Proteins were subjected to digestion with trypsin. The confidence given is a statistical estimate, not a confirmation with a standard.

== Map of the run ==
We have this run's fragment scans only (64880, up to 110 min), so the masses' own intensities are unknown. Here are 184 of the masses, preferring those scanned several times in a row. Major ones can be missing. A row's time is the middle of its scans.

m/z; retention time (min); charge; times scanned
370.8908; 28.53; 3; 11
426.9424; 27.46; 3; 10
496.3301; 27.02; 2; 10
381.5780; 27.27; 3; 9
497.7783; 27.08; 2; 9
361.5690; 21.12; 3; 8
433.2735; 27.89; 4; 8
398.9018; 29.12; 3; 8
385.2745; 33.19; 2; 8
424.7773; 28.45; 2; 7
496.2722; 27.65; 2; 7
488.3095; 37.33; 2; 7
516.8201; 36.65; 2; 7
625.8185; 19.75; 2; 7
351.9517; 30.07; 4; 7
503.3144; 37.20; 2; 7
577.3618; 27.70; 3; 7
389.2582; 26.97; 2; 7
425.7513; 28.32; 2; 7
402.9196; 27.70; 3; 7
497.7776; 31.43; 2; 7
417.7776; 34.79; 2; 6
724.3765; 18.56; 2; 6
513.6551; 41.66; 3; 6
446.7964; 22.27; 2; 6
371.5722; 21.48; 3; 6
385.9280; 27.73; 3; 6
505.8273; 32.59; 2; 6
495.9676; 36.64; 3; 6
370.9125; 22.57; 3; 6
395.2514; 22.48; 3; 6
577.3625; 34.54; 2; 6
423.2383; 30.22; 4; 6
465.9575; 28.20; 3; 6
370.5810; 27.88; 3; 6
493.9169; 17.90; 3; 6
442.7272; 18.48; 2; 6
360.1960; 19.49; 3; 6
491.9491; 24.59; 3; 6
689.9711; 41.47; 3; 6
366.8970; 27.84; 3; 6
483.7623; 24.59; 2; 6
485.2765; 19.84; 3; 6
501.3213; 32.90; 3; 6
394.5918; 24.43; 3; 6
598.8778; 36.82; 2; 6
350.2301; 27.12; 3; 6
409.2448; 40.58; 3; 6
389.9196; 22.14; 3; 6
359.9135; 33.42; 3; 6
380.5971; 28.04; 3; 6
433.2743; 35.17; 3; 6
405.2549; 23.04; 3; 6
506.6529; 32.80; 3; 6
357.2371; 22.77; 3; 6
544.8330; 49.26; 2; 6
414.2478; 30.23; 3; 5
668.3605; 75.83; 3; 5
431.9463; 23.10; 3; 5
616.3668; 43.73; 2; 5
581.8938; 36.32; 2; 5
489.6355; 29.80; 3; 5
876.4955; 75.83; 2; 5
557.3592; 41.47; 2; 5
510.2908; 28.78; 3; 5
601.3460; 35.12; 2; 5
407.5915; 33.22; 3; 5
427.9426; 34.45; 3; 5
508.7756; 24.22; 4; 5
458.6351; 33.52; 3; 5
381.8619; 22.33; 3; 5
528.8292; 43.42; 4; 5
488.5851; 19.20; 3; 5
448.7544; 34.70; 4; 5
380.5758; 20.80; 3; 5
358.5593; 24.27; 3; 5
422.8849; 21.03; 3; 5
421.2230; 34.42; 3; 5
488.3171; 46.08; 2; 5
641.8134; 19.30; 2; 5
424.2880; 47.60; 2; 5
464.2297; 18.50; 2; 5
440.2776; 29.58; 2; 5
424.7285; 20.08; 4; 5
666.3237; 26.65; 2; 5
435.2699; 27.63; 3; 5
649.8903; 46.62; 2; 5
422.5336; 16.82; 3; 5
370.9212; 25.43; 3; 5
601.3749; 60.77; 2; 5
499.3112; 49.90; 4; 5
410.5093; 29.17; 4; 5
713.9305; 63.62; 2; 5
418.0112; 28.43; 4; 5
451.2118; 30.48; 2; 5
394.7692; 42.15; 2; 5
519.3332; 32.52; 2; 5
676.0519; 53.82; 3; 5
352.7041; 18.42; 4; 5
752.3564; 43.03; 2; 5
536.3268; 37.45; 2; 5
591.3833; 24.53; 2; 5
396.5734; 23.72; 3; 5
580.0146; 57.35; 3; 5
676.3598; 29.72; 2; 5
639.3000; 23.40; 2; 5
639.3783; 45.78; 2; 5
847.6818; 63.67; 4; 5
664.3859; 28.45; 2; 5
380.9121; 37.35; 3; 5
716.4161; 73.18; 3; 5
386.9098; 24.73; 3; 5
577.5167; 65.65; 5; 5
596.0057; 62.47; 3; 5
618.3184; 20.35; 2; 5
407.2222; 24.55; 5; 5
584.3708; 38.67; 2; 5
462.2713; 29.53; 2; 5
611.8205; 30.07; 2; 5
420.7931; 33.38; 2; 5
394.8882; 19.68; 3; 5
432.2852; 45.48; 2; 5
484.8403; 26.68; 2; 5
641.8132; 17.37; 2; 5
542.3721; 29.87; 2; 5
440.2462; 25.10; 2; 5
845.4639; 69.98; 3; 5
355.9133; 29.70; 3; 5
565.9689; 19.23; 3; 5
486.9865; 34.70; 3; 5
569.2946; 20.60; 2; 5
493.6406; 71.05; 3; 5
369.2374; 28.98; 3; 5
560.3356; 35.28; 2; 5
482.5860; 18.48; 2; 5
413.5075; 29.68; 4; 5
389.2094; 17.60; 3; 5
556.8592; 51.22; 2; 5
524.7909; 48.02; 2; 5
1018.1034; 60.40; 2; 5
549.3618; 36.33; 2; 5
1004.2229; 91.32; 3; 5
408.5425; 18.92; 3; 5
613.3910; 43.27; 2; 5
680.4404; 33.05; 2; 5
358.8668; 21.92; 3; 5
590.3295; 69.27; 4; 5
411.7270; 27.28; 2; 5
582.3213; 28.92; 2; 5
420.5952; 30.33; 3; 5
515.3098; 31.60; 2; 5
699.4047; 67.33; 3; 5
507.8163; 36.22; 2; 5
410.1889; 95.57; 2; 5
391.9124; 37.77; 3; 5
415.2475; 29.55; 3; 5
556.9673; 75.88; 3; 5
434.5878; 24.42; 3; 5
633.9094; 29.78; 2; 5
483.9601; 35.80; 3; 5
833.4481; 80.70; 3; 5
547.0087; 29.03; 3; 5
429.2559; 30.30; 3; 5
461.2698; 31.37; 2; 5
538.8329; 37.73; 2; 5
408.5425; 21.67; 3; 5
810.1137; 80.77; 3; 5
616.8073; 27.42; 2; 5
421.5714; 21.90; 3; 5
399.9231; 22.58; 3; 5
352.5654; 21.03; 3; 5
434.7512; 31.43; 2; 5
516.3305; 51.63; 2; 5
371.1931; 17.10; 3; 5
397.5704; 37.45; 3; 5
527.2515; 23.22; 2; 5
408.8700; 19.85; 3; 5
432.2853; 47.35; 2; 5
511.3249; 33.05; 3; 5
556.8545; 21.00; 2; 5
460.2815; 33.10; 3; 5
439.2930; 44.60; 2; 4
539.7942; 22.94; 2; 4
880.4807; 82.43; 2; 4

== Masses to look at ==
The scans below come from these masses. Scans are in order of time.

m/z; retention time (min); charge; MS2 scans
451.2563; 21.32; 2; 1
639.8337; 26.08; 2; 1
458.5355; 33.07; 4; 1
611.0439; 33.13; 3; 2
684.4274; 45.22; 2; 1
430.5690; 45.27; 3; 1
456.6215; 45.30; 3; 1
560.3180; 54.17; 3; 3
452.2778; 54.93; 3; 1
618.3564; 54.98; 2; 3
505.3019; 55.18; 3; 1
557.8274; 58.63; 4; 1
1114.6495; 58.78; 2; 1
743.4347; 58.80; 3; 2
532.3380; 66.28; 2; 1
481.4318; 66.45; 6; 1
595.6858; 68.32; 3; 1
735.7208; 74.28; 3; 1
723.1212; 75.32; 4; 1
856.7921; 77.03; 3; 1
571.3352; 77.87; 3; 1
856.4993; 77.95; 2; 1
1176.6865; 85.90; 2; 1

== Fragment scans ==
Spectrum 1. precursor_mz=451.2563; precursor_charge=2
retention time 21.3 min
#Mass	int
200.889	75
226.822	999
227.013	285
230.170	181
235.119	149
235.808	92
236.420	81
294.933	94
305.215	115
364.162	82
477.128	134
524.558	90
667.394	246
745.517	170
Best candidate: no reliable match

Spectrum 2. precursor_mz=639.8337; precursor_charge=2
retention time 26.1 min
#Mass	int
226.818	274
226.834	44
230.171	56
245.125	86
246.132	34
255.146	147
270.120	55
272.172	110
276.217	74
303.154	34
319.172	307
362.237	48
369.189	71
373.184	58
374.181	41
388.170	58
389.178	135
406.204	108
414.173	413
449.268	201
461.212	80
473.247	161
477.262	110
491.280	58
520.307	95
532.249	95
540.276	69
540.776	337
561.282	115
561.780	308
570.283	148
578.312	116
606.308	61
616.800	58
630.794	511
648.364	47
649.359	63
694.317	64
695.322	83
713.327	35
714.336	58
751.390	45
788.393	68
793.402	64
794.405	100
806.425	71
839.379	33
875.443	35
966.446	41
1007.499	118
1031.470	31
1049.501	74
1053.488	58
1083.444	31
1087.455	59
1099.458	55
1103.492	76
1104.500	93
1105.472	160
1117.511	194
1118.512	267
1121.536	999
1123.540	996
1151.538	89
Best candidate: (+304.21)-GQ(+0.98)VSESNPR (low)
Annotation: y2-NH3 at 255.146; y2 at 272.172; b1 at 362.237; y3-NH3 at 369.189; y4 at 473.247; b2 at 491.280; y7 at 788.393; b5 at 806.425; b6-H2O at 875.443; b7 at 1007.499

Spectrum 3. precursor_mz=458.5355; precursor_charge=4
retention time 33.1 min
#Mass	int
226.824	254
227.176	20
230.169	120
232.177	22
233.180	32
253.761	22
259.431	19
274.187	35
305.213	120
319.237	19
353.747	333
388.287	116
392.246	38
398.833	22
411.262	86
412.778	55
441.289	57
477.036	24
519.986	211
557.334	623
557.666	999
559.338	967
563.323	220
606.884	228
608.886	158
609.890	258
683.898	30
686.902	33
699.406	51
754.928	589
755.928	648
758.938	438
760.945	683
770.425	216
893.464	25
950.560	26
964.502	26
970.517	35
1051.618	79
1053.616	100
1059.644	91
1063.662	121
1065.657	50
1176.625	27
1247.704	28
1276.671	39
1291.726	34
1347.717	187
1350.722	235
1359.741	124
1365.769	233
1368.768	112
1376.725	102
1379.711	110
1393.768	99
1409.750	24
Best candidate: (+304.21)-SK(+304.21)GEDK(+304.21)VR (high)
Annotation: y2 at 274.187; tag ion at 305.213; y3^2 at 353.747; b1 at 392.246; y4^2 at 411.262; b2^2 at 412.778; b3^2 at 441.289; b6^3 at 519.986; b5^2 at 563.323; y5 at 950.560

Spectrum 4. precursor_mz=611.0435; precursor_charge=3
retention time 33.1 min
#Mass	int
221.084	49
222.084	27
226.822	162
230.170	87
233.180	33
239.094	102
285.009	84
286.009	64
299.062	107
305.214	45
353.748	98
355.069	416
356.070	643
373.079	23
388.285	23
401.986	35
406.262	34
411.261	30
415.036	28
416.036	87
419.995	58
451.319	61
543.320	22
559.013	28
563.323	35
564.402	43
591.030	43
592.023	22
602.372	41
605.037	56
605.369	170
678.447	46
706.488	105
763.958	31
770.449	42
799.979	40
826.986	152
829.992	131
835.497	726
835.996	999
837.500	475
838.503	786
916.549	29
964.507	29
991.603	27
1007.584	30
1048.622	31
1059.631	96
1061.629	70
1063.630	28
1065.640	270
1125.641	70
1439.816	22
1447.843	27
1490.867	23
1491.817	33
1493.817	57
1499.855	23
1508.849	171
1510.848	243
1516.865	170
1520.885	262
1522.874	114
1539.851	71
Same neutral mass as scan 3, in a different charge state and at about the same time. Shared peaks include scan 3's b5^2, y3^2 and y4^2.
Best candidate: (+304.21)-SK(+304.21)GEDK(+304.21)VR (high)
Annotation: tag ion at 305.214; y3^2 at 353.748; y4^2 at 411.261; b5^2 at 563.323; precursor-H2O^3 at 605.037; precursor-NH3^3 at 605.369; y3 at 706.488; y6 at 1007.584; b5 at 1125.641

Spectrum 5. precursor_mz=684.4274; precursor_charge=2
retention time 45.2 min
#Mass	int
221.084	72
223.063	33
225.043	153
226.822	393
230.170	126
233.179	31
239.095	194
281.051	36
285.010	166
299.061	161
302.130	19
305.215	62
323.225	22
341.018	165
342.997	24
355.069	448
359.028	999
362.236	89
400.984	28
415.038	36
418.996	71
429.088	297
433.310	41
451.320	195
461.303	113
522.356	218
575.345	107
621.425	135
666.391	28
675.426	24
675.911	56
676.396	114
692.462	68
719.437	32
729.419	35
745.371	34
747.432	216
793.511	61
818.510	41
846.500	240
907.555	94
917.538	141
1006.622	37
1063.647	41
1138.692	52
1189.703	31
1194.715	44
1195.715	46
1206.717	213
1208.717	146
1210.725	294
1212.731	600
Best candidate: (+304.21)-GVNTAVAK(+304.21) (very high)
Annotation: tag ion at 305.215; b1 at 362.236; a2 at 433.310; y1 at 451.320; b2 at 461.303; y2 at 522.356; b3 at 575.345; y3 at 621.425; precursor-H2O^2 at 675.426; precursor-NH3^2 at 675.911; b4 at 676.396; y4 at 692.462; a5 at 719.437; b5-H2O at 729.419; b5 at 747.432; y5 at 793.511; a6 at 818.510; b6 at 846.500; y6 at 907.555; b7 at 917.538; y7 at 1006.622

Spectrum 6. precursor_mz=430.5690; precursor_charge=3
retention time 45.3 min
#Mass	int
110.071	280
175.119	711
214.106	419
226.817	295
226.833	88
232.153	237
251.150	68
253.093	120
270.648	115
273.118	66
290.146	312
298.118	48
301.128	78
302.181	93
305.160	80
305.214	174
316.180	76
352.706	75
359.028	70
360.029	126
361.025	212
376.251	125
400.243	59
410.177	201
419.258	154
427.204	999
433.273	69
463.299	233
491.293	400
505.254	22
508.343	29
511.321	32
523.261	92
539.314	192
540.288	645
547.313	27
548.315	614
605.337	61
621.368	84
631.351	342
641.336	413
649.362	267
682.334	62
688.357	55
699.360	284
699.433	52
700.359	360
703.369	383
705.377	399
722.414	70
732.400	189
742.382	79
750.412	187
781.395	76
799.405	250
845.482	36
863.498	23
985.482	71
Best candidate: (+304.21)-WGTTLHDR (very high)
Annotation: imm. H at 110.071; y1 at 175.119; y3^2 at 214.106; internal LH at 251.150; internal HD at 253.093; y4^2 at 270.648; y2-NH3 at 273.118; y2 at 290.146; tag ion at 305.214; y3-NH3 at 410.177; y3 at 427.204; a1 at 463.299; b1 at 491.293; y4-NH3 at 523.261; y4 at 540.288; b2 at 548.315; a3 at 621.368; b3-H2O at 631.351; y5 at 641.336; b3 at 649.362; a4 at 722.414; b4-H2O at 732.400; y6 at 742.382; b4 at 750.412; y7-H2O at 781.395; y7 at 799.405; b5-H2O at 845.482; b5 at 863.498

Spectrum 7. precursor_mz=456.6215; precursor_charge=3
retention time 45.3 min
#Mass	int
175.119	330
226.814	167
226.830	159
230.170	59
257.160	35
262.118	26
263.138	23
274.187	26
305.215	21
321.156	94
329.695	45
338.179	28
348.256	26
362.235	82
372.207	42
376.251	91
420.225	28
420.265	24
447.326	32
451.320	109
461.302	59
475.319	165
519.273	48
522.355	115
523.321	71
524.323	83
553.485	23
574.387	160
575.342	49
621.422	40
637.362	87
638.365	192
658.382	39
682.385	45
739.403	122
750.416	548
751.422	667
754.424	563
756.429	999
Same neutral mass as scan 5, in a different charge state and at about the same time. Shared peaks include scan 5's b1, b2, b3, y1, y2 and y3.
Best candidate: (+304.21)-GVNTAVAK(+304.21) (high)
Annotation: tag ion at 305.215; b1 at 362.235; y1 at 451.320; b2 at 461.302; y2 at 522.355; b3 at 575.342; y3 at 621.422; b4-H2O at 658.382

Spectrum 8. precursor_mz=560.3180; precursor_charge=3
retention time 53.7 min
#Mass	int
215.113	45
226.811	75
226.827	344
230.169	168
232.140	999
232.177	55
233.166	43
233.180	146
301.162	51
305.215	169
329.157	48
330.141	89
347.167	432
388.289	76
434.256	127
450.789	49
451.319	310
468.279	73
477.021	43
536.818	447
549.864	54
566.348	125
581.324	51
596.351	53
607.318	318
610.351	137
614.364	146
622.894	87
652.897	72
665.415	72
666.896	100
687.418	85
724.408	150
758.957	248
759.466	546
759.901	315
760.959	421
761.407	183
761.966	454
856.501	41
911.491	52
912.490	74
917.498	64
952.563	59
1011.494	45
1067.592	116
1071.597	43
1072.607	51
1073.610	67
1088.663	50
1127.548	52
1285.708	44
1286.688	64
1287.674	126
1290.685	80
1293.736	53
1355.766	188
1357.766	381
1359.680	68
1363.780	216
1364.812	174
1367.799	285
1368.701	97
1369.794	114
Best candidate: (+304.21)-YK(+304.21)GDFIN(+0.98)GR (very high)
Annotation: y2-NH3 at 215.113; y2 at 232.140; tag ion at 305.215; y3-H2O at 329.157; y3-NH3 at 330.141; y3 at 347.167; b2^2 at 450.789; b1 at 468.279; b4^2 at 536.818; y5 at 607.318; b5^2 at 610.351; b6^2 at 666.896; b7^2 at 724.408

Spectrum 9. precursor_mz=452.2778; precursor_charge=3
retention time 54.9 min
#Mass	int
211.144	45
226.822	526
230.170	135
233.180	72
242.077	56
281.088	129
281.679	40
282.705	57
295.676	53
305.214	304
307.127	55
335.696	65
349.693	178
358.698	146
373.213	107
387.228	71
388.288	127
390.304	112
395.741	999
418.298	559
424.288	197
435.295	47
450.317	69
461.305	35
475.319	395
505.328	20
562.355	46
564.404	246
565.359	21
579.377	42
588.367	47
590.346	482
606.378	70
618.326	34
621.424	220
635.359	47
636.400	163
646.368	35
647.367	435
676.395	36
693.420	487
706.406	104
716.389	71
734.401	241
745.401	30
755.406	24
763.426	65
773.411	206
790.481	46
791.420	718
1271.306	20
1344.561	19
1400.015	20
Best candidate: (+304.21)-LGDGSGLK(+304.21) (very high)
Annotation: y2^2 at 282.705; tag ion at 305.214; a1 at 390.304; b1 at 418.298; b2 at 475.319; a3 at 562.355; y2 at 564.404; b3 at 590.346; y3 at 621.424; b4 at 647.367; a5 at 706.406; b5-H2O at 716.389; b5 at 734.401; a6 at 763.426; b6-H2O at 773.411; b6 at 791.420

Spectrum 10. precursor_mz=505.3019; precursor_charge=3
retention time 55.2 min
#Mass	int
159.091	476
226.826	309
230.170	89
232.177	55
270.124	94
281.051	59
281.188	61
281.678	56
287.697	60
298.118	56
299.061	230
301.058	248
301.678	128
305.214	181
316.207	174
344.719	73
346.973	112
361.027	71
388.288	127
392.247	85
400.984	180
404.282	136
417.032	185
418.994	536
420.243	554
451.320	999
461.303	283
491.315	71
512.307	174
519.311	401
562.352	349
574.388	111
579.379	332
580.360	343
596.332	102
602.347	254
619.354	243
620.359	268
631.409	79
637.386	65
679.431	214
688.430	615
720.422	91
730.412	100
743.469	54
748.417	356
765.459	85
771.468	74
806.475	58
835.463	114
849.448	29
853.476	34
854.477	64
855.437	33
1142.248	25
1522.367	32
Best candidate: (+304.21)-VGLGGM(+15.99)VEK(+304.21) (very high)
Annotation: y2-H2O^2 at 281.678; tag ion at 305.214; b1 at 404.282; y1 at 451.320; b2 at 461.303; y2-H2O at 562.352; b3 at 574.388; y2 at 580.360; b4 at 631.409; y3 at 679.431; b5 at 688.430; b6-CH4SO at 771.468; b6 at 835.463

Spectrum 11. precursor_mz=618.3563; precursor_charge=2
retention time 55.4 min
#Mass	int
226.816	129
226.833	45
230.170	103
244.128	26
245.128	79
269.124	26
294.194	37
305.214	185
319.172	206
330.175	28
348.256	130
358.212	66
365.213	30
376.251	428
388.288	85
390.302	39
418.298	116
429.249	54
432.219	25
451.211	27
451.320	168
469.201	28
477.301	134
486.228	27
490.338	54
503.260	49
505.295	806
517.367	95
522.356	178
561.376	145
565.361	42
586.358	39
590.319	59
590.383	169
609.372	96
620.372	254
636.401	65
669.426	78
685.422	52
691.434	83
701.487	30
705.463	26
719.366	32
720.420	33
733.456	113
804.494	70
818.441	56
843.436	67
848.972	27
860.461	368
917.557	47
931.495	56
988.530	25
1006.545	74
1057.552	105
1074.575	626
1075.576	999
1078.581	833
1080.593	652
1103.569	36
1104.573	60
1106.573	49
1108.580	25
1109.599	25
Best candidate: (+304.21)-APFIAQER (very high)
Annotation: tag ion at 305.214; a1 at 348.256; b1 at 376.251; y3 at 432.219; y4-NH3 at 486.228; y4 at 503.260; b3 at 620.372; a4 at 705.463; b4 at 733.456; b5 at 804.494; y7-NH3 at 843.436; y7 at 860.461

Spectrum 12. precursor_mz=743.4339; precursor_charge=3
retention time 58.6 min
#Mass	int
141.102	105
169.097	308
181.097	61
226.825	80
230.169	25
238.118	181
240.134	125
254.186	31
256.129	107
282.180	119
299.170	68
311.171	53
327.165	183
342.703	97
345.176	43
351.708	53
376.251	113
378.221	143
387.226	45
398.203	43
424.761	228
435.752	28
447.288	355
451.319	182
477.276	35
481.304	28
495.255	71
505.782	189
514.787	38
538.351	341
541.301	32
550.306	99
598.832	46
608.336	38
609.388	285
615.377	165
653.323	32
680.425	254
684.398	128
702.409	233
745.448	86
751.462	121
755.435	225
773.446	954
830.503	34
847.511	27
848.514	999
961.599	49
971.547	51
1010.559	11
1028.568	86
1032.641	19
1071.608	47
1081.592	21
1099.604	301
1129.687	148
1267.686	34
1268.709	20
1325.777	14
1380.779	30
Best candidate: (+304.21)-AAPASAPTGAPALPAAASK(+304.21) (very high)
Annotation: internal AP-CO at 141.102; internal AP at 169.097; internal PAS-H2O at 238.118; internal APA at 240.134; internal PAS at 256.129; internal PAL at 282.180; internal PAAA at 311.171; internal APAS at 327.165; b1 at 376.251; internal PAAAS at 398.203; y6^2 at 424.761; b2 at 447.288; y1 at 451.319; y7^2 at 481.304; internal PTGAPA at 495.255; y2 at 538.351; y3 at 609.388; b4 at 615.377; y4 at 680.425; b5-H2O at 684.398; b5 at 702.409; a6 at 745.448; y5 at 751.462; b6-H2O at 755.435; b6 at 773.446; y6-H2O at 830.503; y6 at 848.514; y7 at 961.599; b8 at 971.547; b9-H2O at 1010.559; b9 at 1028.568; y8 at 1032.641; a10 at 1071.608; b10-H2O at 1081.592; b10 at 1099.604; y9 at 1129.687; b12 at 1267.686; b13 at 1380.779

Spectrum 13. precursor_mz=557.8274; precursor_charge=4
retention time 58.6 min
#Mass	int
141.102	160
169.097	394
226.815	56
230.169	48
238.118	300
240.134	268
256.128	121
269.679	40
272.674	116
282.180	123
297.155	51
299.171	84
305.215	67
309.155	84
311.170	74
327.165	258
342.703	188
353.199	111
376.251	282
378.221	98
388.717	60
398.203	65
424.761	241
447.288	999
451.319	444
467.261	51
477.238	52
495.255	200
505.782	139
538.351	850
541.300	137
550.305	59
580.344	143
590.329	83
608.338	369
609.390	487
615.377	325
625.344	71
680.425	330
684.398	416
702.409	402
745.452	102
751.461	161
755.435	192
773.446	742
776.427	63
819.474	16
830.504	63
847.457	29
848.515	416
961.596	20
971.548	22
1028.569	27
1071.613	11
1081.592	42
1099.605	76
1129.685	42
Same neutral mass as scan 12, in a different charge state and at about the same time. Recurring here: that scan's y2, y3, y4, y5, y6, y6^2, y7 and y9.
Best candidate: (+304.21)-AAPASAPTGAPALPAAASK(+304.21) (very high)
Annotation: internal AP-CO at 141.102; internal AP at 169.097; internal PAS-H2O at 238.118; internal APA at 240.134; internal PAS at 256.128; y2^2 at 269.679; internal PAL at 282.180; internal GAPA at 297.155; tag ion at 305.215; internal PAAA at 311.170; internal APAS at 327.165; b1 at 376.251; internal PAAAS at 398.203; y6^2 at 424.761; b2 at 447.288; y1 at 451.319; internal PTGAPA at 495.255; y2 at 538.351; y3 at 609.390; b4 at 615.377; y4 at 680.425; b5-H2O at 684.398; b5 at 702.409; a6 at 745.452; y5 at 751.461; b6-H2O at 755.435; b6 at 773.446; y6-H2O at 830.504; y6 at 848.515; y7 at 961.596; b8 at 971.548; b9 at 1028.569; a10 at 1071.613; b10-H2O at 1081.592; b10 at 1099.605; y9 at 1129.685

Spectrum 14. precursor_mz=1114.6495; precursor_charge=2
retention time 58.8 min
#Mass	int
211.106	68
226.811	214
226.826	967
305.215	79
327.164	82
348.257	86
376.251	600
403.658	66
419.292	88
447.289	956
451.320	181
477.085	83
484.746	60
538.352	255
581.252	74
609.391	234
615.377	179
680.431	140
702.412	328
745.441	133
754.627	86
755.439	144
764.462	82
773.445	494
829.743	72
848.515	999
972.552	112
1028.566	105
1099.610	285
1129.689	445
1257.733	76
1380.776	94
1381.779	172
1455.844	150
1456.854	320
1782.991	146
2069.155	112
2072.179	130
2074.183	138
Same neutral mass as scan 13, in a different charge state and at about the same time. The peaks in common include that scan's b9, b10, y1, y2, y3, y4, y6 and y9.
Best candidate: (+304.21)-AAPASAPTGAPALPAAASK(+304.21) (very high)
Annotation: tag ion at 305.215; internal APAS at 327.164; a1 at 348.257; b1 at 376.251; a2 at 419.292; b2 at 447.289; y1 at 451.320; y2 at 538.352; y3 at 609.391; b4 at 615.377; y4 at 680.431; b5 at 702.412; b6-H2O at 755.439; b6 at 773.445; y6 at 848.515; b9 at 1028.566; b10 at 1099.610; y9 at 1129.689; y11 at 1257.733; b13 at 1380.776; y13 at 1455.844

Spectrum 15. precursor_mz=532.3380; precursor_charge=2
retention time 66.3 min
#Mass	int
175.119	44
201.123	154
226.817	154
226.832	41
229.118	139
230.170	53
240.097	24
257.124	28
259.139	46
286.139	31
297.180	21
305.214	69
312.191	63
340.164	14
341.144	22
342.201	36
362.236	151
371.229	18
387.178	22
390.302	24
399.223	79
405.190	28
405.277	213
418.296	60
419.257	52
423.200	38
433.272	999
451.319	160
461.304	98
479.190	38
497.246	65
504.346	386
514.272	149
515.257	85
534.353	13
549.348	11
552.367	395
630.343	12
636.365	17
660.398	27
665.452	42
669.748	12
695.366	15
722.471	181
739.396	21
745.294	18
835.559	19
Best candidate: DLLGITK(+304.21) (very high)
Annotation: a2 at 201.123; b2 at 229.118; tag ion at 305.214; b3 at 342.201; a4 at 371.229; b4 at 399.223; y1 at 451.319; y2-H2O at 534.353; y2 at 552.367; y3 at 665.452; y4 at 722.471; y5 at 835.559

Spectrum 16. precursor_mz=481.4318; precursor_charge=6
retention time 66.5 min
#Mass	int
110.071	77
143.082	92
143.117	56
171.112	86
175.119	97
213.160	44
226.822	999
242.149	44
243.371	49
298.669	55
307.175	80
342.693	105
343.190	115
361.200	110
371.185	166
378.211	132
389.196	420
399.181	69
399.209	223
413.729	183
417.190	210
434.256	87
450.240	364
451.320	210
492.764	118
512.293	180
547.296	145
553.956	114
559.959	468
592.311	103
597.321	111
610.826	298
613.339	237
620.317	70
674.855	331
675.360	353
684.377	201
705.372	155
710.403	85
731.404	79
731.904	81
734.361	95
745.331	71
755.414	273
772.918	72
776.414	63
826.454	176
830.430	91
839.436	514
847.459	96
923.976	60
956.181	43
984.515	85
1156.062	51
Best candidate: (+304.21)-YELHHHVQITDPAIVAAATLSHR (very high)
Annotation: imm. H at 110.071; internal AA at 143.082; internal VA-CO at 143.117; internal VA at 171.112; y1 at 175.119; internal IV at 213.160; internal QI at 242.149; y5^2 at 307.175; y6^2 at 342.693; y7^2 at 378.211; y3 at 399.209; y8^2 at 413.729; b8^3 at 450.240; b5^2 at 492.764; y4 at 512.293; b11^3 at 559.959; b12^3 at 592.311; b2 at 597.321; b7^2 at 610.826; y5 at 613.339; b8^2 at 674.855; b8^2+i at 675.360; y6 at 684.377; b3 at 710.403; b9^2 at 731.404; b9^2+i at 731.904; y7 at 755.414; b10-H2O^2 at 772.918; y8 at 826.454; b11-H2O^2 at 830.430; b11^2 at 839.436; b4 at 847.459; b5 at 984.515

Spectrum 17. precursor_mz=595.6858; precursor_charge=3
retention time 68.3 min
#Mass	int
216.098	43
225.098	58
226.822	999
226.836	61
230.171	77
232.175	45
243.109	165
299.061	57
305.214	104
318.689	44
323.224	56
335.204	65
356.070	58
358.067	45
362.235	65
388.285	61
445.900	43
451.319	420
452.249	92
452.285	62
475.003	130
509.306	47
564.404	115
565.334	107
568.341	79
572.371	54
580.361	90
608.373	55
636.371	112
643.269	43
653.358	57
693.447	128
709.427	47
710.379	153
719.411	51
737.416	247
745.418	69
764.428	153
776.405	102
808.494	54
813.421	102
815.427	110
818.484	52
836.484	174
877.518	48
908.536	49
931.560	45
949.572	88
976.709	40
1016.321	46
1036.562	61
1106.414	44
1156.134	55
Best candidate: (+304.21)-M(+15.99)IAQISQELK(+304.21) (very high)
Annotation: tag ion at 305.214; y1 at 451.319; b1 at 452.249; y2 at 564.404; b2 at 565.334; b3-CH4SO at 572.371; a3 at 608.373; b3 at 636.371; y3 at 693.447; b4 at 764.428; b5 at 877.518; y5 at 908.536

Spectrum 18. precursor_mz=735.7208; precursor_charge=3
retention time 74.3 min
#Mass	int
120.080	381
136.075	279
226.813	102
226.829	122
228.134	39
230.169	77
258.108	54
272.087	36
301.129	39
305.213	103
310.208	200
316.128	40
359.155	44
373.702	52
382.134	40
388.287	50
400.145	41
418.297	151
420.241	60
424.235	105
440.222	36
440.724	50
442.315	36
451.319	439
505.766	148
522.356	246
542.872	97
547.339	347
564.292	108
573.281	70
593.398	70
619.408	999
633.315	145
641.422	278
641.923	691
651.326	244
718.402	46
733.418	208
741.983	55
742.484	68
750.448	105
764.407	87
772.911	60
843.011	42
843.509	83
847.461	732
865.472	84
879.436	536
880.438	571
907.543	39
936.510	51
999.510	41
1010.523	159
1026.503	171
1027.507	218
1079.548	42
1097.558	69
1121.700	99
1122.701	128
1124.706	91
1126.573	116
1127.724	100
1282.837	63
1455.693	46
Best candidate: (+304.21)-IEWNYSTAADMPAK(+304.21) (very high)
Annotation: imm. Y at 136.075; internal AAD at 258.108; internal WN at 301.129; tag ion at 305.213; y3^2 at 310.208; internal EW at 316.128; internal TAAD at 359.155; b1 at 418.297; y5-H2O^2 at 424.235; y1 at 451.319; y2 at 522.356; b2 at 547.339; y3 at 619.408; b3 at 733.418; y4 at 750.448; b4 at 847.461; y5 at 865.472; y6 at 936.510; b5 at 1010.523; b6-H2O at 1079.548; b6 at 1097.558; b10 at 1455.693
Probable second peptide in the scan: (+304.21)-DGSSIDFVQSDSLPTSLK(+304.21)K(+304.21) [z=4] - b3 at 564.292; b4 at 651.326; b5 at 764.407; b6 at 879.436; b7 at 1026.503

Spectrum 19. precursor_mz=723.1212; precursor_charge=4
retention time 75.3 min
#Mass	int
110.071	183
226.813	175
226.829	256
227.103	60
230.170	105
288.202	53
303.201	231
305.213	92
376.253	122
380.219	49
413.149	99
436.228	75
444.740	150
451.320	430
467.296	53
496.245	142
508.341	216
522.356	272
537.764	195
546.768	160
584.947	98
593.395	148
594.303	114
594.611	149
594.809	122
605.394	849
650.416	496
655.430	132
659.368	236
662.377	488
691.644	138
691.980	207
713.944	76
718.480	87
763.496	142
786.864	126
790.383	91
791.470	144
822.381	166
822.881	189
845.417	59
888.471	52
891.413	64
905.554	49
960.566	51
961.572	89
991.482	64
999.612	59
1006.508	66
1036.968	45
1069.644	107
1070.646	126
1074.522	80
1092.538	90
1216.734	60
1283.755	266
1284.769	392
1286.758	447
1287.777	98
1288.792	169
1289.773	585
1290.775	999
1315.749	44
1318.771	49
Best candidate: (+304.21)-M(+15.99)GVDPWHNWEAHYEVLPGK(+304.21) (high)
Annotation: imm. H at 110.071; y3^2 at 303.201; tag ion at 305.213; y1 at 451.320; y2 at 508.341; y3 at 605.394; b4-CH4SO at 659.368; b14^3 at 691.644; b14^3+i at 691.980; y4 at 718.480; b10^2 at 786.864; b11^2 at 822.381; b11^2+i at 822.881; b6 at 1006.508; b14^2 at 1036.968

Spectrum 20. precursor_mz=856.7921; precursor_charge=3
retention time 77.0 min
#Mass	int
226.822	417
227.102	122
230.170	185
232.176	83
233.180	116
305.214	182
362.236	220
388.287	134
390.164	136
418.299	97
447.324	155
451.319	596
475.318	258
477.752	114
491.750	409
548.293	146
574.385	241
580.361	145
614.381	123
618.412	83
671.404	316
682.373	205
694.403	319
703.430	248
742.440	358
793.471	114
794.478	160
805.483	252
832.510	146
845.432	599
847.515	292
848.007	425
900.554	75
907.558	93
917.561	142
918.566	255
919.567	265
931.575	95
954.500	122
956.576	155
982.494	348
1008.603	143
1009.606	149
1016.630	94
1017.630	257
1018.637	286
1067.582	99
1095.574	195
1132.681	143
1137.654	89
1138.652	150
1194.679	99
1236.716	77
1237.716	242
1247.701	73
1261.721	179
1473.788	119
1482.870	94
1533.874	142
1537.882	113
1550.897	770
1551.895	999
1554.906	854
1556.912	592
Best candidate: (+304.21)-TEFYHLPEYQTLAGYK(+304.21) (very high)
Annotation: tag ion at 305.214; internal PEY at 390.164; y1 at 451.319; b5^2 at 491.750; b6^2 at 548.293; y2 at 614.381; y3 at 671.404; b3 at 682.373; y4 at 742.440; b4 at 845.432; a5 at 954.500; y6 at 956.576; b5 at 982.494; a6 at 1067.582; b6 at 1095.574; y8 at 1247.701; y10 at 1473.788

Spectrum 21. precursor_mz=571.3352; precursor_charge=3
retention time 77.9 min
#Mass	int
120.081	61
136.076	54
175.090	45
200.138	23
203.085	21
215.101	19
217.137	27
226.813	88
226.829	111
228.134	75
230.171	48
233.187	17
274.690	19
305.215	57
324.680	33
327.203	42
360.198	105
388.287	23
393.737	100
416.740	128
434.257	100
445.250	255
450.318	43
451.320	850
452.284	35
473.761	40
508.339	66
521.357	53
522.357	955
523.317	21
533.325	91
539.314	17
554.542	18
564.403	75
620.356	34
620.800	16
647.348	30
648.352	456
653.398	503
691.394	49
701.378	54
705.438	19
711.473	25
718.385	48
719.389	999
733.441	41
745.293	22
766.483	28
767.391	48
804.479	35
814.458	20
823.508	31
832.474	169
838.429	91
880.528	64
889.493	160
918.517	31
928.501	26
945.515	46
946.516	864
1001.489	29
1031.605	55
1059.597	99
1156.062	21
Best candidate: (+304.21)-EVDALGGLMAK(+304.21) (very high)
Annotation: internal MA-CO at 175.090; internal MA at 203.085; internal VD at 215.101; internal LGG at 228.134; tag ion at 305.215; y3^2 at 327.203; b1 at 434.257; y1 at 451.320; y2 at 522.357; b2 at 533.325; a3 at 620.356; b3 at 648.352; y3 at 653.398; a4 at 691.394; b4-H2O at 701.378; b4 at 719.389; y4 at 766.483; a5 at 804.479; b5-H2O at 814.458; y5 at 823.508; b5 at 832.474; y6 at 880.528; b6 at 889.493; a7 at 918.517; b7-H2O at 928.501; b7 at 946.516; a8 at 1031.605; b8 at 1059.597

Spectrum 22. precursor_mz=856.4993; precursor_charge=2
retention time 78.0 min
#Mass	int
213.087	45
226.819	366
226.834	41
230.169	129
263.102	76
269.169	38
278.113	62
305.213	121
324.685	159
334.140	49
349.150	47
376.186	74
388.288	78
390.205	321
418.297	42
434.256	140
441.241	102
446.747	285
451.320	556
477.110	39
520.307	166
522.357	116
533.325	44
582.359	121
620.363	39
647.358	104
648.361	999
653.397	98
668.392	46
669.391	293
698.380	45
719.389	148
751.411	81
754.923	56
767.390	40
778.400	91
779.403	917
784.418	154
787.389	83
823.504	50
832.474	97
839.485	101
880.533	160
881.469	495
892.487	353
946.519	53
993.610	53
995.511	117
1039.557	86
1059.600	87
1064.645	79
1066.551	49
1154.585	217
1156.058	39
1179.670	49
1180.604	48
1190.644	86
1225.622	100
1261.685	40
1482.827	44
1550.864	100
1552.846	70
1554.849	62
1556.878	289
Same neutral mass as scan 21, at another charge and at about the same time. Recurring here: scan 21's b5, b7, b8, y1, y2, y3, y5 and y6.
Best candidate: (+304.21)-EVDALGGLMAK(+304.21) (very high)
Annotation: tag ion at 305.213; b1 at 434.256; y1 at 451.320; y2 at 522.357; b2 at 533.325; a3 at 620.363; b3 at 648.361; y3 at 653.397; b4 at 719.389; y5 at 823.504; b5 at 832.474; y6 at 880.533; b7 at 946.519; y7 at 993.610; b8 at 1059.600; y8 at 1064.645; y9 at 1179.670; b9 at 1190.644; b10 at 1261.685

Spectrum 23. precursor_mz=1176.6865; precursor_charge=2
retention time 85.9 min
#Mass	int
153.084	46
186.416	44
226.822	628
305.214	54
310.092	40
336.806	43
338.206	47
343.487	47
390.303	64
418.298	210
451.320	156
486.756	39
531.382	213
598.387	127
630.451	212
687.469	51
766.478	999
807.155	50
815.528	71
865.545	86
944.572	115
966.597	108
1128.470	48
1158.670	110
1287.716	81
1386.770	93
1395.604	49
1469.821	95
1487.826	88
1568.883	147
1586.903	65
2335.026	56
Best candidate: (+304.21)-ILVGQEVDEVTVPAFK(+304.21) (very high)
Annotation: tag ion at 305.214; a1 at 390.303; b1 at 418.298; y1 at 451.320; b2 at 531.382; y2 at 598.387; b3 at 630.451; b4 at 687.469; y4 at 766.478; b5 at 815.528; y5 at 865.545; b6 at 944.572; y6 at 966.597; b8 at 1158.670; b9 at 1287.716; b10 at 1386.770; b11-H2O at 1469.821; b11 at 1487.826; b12-H2O at 1568.883; b12 at 1586.903

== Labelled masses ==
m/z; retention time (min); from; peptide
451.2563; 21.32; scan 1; unlabelled
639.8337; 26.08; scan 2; (+304.21)-GQ(+0.98)VSESNPR (only a guess)
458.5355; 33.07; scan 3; (+304.21)-SK(+304.21)GEDK(+304.21)VR
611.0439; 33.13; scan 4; (+304.21)-SK(+304.21)GEDK(+304.21)VR
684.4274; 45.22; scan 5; (+304.21)-GVNTAVAK(+304.21)
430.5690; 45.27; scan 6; (+304.21)-WGTTLHDR
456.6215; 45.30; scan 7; (+304.21)-GVNTAVAK(+304.21)
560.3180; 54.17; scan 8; (+304.21)-YK(+304.21)GDFIN(+0.98)GR
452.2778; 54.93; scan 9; (+304.21)-LGDGSGLK(+304.21)
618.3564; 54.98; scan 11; (+304.21)-APFIAQER
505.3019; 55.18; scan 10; (+304.21)-VGLGGM(+15.99)VEK(+304.21)
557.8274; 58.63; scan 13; (+304.21)-AAPASAPTGAPALPAAASK(+304.21)
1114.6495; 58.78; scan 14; (+304.21)-AAPASAPTGAPALPAAASK(+304.21)
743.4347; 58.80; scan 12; (+304.21)-AAPASAPTGAPALPAAASK(+304.21)
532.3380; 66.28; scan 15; DLLGITK(+304.21)
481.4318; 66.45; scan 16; (+304.21)-YELHHHVQITDPAIVAAATLSHR
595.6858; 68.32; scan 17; (+304.21)-M(+15.99)IAQISQELK(+304.21)
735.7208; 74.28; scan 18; (+304.21)-IEWNYSTAADMPAK(+304.21)
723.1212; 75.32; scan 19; (+304.21)-M(+15.99)GVDPWHNWEAHYEVLPGK(+304.21)
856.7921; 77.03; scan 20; (+304.21)-TEFYHLPEYQTLAGYK(+304.21)
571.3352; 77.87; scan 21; (+304.21)-EVDALGGLMAK(+304.21)
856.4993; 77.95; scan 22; (+304.21)-EVDALGGLMAK(+304.21)
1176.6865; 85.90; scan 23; (+304.21)-ILVGQEVDEVTVPAFK(+304.21)